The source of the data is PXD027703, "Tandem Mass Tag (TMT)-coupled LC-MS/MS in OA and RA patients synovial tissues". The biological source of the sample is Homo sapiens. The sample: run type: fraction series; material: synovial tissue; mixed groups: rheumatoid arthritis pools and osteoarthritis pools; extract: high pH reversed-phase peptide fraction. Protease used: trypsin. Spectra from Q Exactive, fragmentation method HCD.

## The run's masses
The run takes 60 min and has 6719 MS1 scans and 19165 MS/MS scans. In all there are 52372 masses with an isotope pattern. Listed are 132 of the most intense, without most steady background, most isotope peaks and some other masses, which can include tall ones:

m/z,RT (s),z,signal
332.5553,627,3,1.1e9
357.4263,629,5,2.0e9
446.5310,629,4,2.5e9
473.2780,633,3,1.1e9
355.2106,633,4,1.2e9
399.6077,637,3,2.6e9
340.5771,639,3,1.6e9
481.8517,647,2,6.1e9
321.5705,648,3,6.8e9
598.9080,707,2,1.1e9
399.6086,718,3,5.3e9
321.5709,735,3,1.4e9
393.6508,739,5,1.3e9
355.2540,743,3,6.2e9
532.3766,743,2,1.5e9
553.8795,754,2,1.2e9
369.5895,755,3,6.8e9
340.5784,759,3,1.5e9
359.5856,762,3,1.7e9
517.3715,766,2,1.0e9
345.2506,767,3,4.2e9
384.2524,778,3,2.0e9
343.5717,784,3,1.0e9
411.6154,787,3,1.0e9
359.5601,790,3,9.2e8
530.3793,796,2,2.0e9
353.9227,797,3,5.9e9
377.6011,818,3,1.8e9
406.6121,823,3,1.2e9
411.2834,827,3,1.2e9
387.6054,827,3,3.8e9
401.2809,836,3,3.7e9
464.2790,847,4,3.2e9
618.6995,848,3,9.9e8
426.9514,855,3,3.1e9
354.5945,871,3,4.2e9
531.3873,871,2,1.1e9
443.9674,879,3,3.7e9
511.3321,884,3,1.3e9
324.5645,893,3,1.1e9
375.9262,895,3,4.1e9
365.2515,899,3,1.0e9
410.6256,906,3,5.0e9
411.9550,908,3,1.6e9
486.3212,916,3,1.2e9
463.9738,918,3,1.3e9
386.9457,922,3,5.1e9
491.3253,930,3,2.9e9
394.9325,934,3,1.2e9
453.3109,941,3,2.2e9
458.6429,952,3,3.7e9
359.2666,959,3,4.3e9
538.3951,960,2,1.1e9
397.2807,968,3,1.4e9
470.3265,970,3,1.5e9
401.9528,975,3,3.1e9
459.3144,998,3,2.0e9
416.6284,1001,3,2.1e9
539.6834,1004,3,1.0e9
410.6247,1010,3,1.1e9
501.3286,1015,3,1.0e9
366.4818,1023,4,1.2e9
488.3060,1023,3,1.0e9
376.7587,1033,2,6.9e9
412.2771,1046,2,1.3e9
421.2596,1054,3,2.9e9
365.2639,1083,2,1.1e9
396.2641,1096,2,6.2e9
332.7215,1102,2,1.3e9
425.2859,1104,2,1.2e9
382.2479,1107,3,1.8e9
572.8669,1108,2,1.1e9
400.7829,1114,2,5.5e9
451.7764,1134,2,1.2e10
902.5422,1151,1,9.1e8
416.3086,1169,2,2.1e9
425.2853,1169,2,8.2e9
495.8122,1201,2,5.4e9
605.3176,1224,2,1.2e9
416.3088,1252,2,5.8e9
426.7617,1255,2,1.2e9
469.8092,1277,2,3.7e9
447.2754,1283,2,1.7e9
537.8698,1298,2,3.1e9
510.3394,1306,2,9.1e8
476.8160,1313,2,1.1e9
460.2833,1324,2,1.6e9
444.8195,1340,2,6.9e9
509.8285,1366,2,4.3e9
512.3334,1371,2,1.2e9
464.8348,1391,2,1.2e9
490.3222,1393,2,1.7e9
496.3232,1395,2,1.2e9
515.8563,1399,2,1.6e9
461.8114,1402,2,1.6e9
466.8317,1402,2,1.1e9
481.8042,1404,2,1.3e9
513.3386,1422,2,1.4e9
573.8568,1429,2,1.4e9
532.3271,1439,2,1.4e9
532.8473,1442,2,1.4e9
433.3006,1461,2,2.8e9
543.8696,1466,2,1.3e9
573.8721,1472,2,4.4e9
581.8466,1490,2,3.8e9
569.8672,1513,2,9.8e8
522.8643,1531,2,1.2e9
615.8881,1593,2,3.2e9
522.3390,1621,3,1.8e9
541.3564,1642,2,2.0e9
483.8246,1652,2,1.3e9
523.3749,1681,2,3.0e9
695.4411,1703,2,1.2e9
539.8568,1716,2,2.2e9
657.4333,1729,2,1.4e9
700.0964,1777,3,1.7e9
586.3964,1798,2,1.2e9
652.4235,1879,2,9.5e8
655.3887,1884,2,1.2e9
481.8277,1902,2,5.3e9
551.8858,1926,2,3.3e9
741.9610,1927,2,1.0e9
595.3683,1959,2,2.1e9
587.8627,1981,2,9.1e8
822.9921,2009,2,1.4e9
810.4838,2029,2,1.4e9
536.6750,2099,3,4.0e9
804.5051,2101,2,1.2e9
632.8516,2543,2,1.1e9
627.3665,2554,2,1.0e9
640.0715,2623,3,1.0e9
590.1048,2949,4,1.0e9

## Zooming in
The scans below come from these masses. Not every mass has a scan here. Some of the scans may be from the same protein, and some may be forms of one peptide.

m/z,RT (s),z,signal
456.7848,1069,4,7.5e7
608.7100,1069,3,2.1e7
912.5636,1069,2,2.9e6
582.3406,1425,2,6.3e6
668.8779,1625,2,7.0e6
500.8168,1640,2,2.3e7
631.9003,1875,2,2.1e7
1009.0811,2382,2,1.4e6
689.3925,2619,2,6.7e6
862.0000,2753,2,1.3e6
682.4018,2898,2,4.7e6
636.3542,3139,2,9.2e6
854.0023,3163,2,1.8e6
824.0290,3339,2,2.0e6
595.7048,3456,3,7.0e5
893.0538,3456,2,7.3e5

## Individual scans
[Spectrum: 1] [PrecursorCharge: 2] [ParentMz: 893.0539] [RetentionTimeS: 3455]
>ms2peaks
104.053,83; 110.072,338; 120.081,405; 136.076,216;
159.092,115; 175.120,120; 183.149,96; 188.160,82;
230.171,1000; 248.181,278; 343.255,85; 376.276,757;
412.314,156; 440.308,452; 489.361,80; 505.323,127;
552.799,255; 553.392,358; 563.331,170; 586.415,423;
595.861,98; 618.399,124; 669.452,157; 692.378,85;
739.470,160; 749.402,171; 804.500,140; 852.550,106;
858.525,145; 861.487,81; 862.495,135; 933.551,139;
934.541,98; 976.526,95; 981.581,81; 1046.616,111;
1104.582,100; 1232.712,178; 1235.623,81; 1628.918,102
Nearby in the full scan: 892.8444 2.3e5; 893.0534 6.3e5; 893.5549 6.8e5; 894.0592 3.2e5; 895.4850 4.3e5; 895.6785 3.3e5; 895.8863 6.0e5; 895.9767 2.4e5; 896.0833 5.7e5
Annotation: y1 +K(tmt) (376.276); y2 +E (505.323); y3 +I (618.399); y5 +SV (804.500); y6 +E (933.551); y7 +I (1046.616); y8 +W (1232.712); b2 +(tmt)-PL (440.308); b3 +I (553.392); b4 +W (739.470); b5 +I (852.550); b6 +E (981.581); a2 (412.314); immonium W (159.092); whole tag (230.171)
Peptide call: (tmt)-PLIWIESVIEK(tmt)
Certainty: 99%
Protein: AP-1 complex subunit mu-2 (AP1M2, Q9Y6Q5) (or a close relative)

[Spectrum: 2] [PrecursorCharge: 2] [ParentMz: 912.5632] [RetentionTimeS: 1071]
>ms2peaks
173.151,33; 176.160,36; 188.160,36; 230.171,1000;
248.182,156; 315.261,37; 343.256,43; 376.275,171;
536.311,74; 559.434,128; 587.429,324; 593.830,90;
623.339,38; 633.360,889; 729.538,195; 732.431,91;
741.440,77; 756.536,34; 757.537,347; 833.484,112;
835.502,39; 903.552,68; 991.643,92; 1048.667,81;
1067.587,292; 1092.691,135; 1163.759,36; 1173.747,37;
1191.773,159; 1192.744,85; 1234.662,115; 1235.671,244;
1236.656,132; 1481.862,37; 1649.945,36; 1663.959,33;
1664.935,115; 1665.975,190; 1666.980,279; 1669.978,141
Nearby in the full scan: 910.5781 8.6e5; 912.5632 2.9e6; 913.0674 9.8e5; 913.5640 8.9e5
Annotation: y1 +K(tmt) (376.275); y2 +C(cam) (536.311); y3 +P (633.360); y4 +V (732.431); y5 +T (833.484); y7 +PH (1067.587); y9 +GK(tmt) (1481.862); y9^2 (741.440); b1 +(tmt)-I (343.256); b3 +GK(tmt) (757.537); b5 +PH (991.643); b6 +T (1092.691); b7 +V (1191.773); b7-H2O (1173.747); a1 (315.261); a3 (729.538); parent-H2O^2 (903.552); whole tag (230.171)
Peptide call: (tmt)-IGK(tmt)PHTVPC(cam)K(tmt)
Certainty: 99%
Protein: Small ribosomal subunit protein uS5 (RPS2, P15880)

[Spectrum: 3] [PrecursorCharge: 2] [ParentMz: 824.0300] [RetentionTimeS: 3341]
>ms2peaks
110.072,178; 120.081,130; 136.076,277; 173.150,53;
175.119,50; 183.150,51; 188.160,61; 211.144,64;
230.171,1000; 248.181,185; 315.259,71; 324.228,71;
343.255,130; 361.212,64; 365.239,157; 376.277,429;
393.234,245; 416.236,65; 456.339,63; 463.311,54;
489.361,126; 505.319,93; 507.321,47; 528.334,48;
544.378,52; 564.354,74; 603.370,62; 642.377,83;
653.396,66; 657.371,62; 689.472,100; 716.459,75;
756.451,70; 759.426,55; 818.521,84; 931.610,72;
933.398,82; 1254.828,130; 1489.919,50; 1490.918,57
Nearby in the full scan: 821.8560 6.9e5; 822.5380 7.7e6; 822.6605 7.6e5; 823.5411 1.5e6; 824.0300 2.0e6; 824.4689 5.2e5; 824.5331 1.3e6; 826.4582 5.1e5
Annotation: y1 +K(tmt) (376.277); y2 +I (489.361); y4 +SI (689.472); y5 +E (818.521); y6 +L (931.610); y9 +PLL (1254.828); b1 +(tmt)-Y (393.234); b3 +PL (603.370); b4 +L (716.459); a1 (365.239); internal PLL (324.228); immonium Y (136.076); whole tag (230.171)
Peptide call: (tmt)-YPLLLESIIK(tmt)
Certainty: 99%
Protein: Rho guanine nucleotide exchange factor 11 (ARHGEF11, O15085)

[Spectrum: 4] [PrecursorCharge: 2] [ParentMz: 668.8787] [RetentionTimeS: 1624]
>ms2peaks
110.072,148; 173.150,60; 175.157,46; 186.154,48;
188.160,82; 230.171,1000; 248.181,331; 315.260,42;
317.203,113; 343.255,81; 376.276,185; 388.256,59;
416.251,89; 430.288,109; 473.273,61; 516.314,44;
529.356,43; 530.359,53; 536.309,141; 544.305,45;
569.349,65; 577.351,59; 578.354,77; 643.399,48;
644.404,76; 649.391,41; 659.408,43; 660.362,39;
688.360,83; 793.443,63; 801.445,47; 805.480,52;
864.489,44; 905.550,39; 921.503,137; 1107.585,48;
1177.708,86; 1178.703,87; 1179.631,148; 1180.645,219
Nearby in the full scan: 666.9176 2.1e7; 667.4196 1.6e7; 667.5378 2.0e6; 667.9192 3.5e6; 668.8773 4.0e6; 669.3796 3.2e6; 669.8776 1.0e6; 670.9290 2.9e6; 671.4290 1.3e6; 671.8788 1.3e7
Annotation: y1 +K(tmt) (376.276); y2 +C(cam) (536.309); y3 +I (649.391); y5 +GS (793.443); y6 +A (864.489); y7 +G (921.503); b1 +(tmt)-W (416.251); b2 +G (473.273); b3 +A (544.305); b5 +GS (688.360); b6 +I (801.445); a1 (388.256); a3 (516.314); parent-NH3^2 (660.362); whole tag (230.171)
Peptide call: (tmt)-WGAGSIC(cam)K(tmt)
Certainty: 99%
Protein: Plasma alpha-L-fucosidase (FUCA2, Q9BTY2)

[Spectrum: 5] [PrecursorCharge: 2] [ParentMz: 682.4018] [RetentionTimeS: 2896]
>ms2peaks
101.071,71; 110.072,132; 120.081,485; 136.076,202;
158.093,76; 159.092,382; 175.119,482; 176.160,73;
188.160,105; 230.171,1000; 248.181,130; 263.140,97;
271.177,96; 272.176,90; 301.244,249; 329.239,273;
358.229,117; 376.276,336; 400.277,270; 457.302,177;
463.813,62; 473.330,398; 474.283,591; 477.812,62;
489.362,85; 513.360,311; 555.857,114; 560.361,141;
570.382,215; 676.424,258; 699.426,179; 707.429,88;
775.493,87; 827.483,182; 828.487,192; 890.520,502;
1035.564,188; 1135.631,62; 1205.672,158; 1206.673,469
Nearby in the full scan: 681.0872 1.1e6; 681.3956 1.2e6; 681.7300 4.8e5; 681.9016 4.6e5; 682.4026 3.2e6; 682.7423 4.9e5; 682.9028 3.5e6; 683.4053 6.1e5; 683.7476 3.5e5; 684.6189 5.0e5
Annotation: y1 +R (175.119); y3 +WI (474.283); y8 (1035.564); b1 +(tmt)-V (329.239); b2 +A (400.277); b3 +L (513.360); b4 +Y (676.424); b5 +V (775.493); b6 +D (890.520); y1-NH3 (158.093); y2-NH3 (271.177); a1 (301.244); internal YV (263.140); immonium Y (136.076); immonium W (159.092); whole tag (230.171)
Peptide call: (tmt)-VALYVDWIR
Certainty: 99%
Protein: Myeloblastin (PRTN3, P24158)

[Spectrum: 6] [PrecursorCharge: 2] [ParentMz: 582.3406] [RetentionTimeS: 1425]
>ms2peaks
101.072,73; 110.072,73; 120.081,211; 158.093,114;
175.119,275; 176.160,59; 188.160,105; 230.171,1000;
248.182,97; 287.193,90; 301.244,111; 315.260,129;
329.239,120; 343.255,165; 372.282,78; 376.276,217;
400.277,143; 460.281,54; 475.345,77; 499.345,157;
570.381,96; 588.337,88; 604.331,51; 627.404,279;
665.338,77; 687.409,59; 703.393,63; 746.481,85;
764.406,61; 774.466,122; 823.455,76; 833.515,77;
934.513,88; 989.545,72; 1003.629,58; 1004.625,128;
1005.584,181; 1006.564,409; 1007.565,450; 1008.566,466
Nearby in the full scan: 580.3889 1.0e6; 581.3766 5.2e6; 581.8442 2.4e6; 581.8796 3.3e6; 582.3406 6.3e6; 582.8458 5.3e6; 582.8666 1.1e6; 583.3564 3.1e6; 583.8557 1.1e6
Annotation: y1 +R (175.119); y6 (665.338); y7 +V (764.406); b1 +(tmt)-G (287.193); b2 +L (400.277); b3 +V (499.345); b4 +A (570.381); b5 +G (627.404); b6 +F (774.466); y1-NH3 (158.093); a2 (372.282); a6 (746.481); immonium Q (101.072); immonium F (120.081); whole tag (230.171)
Peptide call: (tmt)-GLVAGFQSR
Certainty: 99%
Protein: Dermatopontin (DPT, Q07507)

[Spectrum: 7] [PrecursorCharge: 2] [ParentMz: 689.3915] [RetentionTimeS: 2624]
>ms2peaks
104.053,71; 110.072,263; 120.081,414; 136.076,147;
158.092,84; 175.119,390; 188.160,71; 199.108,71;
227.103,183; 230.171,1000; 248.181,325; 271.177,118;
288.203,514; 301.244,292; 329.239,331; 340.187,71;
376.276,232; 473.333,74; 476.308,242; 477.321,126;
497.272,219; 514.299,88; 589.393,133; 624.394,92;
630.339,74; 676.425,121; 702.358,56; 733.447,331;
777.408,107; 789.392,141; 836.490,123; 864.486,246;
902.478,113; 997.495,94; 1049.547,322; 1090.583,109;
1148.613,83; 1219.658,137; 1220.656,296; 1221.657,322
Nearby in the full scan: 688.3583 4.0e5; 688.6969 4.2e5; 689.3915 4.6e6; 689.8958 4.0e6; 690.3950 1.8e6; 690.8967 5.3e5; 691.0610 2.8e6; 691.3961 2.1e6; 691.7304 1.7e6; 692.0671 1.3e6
Annotation: y1 +R (175.119); y2 +L (288.203); y4 +PE (514.299); y6 +GM (702.358); y7 +S (789.392); y8 +L (902.478); y9 +F (1049.547); b1 +(tmt)-V (329.239); b2 +F (476.308); b3 +L (589.393); b4 +S (676.425); b5 +G (733.447); b6 +M (864.486); b8 +PE (1090.583); y1-NH3 (158.092); y2-NH3 (271.177); y4-NH3 (497.272); a1 (301.244); a6 (836.490); internal PE-CO (199.108); internal PE (227.103); internal PEL (340.187); immonium M (104.053); immonium F (120.081); whole tag (230.171)
Peptide call: (tmt)-VFLSGMPELR
Certainty: 99%
Protein: AP-1 complex subunit mu-2 (AP1M2, Q9Y6Q5) (or a close relative)

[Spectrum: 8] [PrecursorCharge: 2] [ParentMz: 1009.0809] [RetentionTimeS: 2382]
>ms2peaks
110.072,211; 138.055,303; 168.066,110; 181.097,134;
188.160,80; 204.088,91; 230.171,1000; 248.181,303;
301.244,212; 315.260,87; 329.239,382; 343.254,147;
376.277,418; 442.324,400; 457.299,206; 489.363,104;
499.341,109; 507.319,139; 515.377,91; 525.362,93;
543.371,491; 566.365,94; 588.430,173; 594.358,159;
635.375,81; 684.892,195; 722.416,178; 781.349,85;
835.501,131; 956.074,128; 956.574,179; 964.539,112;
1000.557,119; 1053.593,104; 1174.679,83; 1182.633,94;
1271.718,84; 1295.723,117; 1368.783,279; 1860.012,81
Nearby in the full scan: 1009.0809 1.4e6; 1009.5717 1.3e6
Annotation: y1 +K(tmt) (376.277); y2 +M (507.319); y3 +Q (635.375); y7 (1053.593); y8 +E (1182.633); y9 +L (1295.723); b1 +(tmt)-L (343.254); b2 +N (457.299); b3 +H (594.358); b4 +Q (722.416); b5 +L (835.501); b6 +E (964.539); a1 (315.260); a3 (566.365); parent-NH3^2 (1000.557); immonium H (110.072); whole tag (230.171)
Peptide call: (tmt)-LNHQLEGLTFQMK(tmt)
Certainty: 90%
Protein: Apolipoprotein A-IV (APOA4, P06727)

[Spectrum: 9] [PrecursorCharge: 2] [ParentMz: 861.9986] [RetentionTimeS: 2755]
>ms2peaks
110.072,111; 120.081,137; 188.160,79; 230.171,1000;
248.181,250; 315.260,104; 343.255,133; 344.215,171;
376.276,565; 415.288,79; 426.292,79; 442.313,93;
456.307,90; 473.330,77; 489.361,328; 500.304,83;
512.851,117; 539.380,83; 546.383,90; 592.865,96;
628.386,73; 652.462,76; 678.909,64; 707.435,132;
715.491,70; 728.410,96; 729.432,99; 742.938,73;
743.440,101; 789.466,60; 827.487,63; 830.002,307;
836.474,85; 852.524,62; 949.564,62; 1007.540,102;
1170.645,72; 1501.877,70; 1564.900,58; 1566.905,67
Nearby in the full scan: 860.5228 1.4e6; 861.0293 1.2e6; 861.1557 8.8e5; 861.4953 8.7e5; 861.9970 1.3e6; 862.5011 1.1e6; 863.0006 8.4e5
Annotation: y1 +K(tmt) (376.276); y2 +L (489.361); y5 +AND (789.466); y7 +SM (1007.540); b1 +(tmt)-L (343.255); b2-CH4SO (426.292); b3-CH4SO (539.380); b4-CH4SO (652.462); b9-CH4SO (1170.645); a1 (315.260); parent-CH4SO^2 (830.002); whole tag (230.171)
Peptide call: (tmt)-LM(ox)LISMANDLK(tmt)
Certainty: 95%
Protein: Dehydrogenase/reductase SDR family member 7 (DHRS7, Q9Y394)
Further peaks fit a co-eluting peptide: (tmt)-AGK(tmt)PVIC(cam)ATQM(ox)LESMIK(tmt), 3+, precursor 860.82. Ions: y4 (707.435); b3 (715.491); y5 (836.474); y6 (949.564)

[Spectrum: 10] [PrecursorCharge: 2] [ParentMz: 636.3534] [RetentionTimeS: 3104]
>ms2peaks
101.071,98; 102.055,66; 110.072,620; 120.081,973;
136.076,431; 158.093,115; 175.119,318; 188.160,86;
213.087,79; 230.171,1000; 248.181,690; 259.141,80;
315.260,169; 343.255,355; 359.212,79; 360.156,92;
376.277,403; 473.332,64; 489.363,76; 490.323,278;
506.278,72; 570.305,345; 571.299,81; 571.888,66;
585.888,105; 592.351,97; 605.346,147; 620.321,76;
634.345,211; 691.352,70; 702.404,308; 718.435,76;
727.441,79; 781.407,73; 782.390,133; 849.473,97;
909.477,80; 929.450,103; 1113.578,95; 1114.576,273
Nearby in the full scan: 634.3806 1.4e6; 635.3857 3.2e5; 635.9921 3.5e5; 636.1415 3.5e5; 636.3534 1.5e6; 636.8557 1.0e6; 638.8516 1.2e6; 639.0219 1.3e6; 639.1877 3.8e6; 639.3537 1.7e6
Annotation: y1 +R (175.119); y4 +FFT (570.305); y6 +PD (782.390); y7 +F (929.450); b1 +(tmt)-L (343.255); b2 +F (490.323); b4 +PD (702.404); b5 +F (849.473); y1-NH3 (158.093); y2-NH3 (259.141); a1 (315.260); internal FPD (360.156); immonium F (120.081); whole tag (230.171)
Peptide call: (tmt)-LFPDFFTR
Certainty: 99%
Protein: Myeloblastin (PRTN3, P24158)

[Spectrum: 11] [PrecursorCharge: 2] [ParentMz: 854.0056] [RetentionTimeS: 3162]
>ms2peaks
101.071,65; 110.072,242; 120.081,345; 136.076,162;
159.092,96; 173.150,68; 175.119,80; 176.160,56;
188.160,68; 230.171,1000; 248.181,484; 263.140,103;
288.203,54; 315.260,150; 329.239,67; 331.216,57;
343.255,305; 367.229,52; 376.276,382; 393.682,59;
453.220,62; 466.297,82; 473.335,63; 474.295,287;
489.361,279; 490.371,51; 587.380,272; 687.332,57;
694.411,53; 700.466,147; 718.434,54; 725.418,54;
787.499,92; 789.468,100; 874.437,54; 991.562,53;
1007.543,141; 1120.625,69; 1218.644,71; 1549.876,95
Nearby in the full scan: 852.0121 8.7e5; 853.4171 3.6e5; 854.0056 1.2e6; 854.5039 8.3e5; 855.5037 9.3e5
Relative to scan 9, the neutral mass is about 15.99 Da lighter. The peaks in common include scan 9's b1, y1, y2, y5 and y7.
Annotation: y1 +K(tmt) (376.276); y2 +L (489.361); y4 +ND (718.434); y5 +A (789.468); y7 +SM (1007.543); y8 +I (1120.625); b1 +(tmt)-L (343.255); b2 +M (474.295); b3 +L (587.380); b4 +I (700.466); b5 +S (787.499); b9 (1218.644); a1 (315.260); whole tag (230.171)
Peptide call: (tmt)-LMLISMANDLK(tmt)
Certainty: 99%
Protein: Dehydrogenase/reductase SDR family member 7 (DHRS7, Q9Y394)

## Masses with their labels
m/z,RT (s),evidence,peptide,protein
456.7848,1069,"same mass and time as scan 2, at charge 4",(tmt)-IGK(tmt)PHTVPC(cam)K(tmt),RPS2
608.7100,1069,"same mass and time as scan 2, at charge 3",(tmt)-IGK(tmt)PHTVPC(cam)K(tmt),RPS2
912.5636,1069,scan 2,(tmt)-IGK(tmt)PHTVPC(cam)K(tmt),RPS2
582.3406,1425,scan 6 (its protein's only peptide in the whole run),(tmt)-GLVAGFQSR,DPT (rests on one peptide)
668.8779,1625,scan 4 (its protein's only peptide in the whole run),(tmt)-WGAGSIC(cam)K(tmt),FUCA2 (rests on one peptide)
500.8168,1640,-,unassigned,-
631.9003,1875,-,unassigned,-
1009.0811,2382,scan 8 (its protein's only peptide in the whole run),(tmt)-LNHQLEGLTFQMK(tmt),APOA4 (rests on one peptide)
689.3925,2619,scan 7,(tmt)-VFLSGMPELR,AP1M2 (or a close relative)
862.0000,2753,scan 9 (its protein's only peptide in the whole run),(tmt)-LM(ox)LISMANDLK(tmt),DHRS7 (rests on one peptide)
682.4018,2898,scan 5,(tmt)-VALYVDWIR,PRTN3
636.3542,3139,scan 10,(tmt)-LFPDFFTR,PRTN3
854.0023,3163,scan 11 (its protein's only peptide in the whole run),(tmt)-LMLISMANDLK(tmt),DHRS7 (rests on one peptide)
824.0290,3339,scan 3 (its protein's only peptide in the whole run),(tmt)-YPLLLESIIK(tmt),ARHGEF11 (rests on one peptide)
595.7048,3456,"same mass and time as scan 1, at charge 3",(tmt)-PLIWIESVIEK(tmt),AP1M2 (or a close relative)
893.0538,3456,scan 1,(tmt)-PLIWIESVIEK(tmt),AP1M2 (or a close relative)

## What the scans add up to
- Scans 1 and 7: 2 peptides of AP-1 complex subunit mu-2 (AP1M2, Q9Y6Q5). These scans cover residues 202-211 and 275-285 of its 423 residues. Each could also come from a close relative.
- Scans 5 and 10: 2 peptides of Myeloblastin (PRTN3, P24158). These scans cover residues 228-244 of its 256 residues.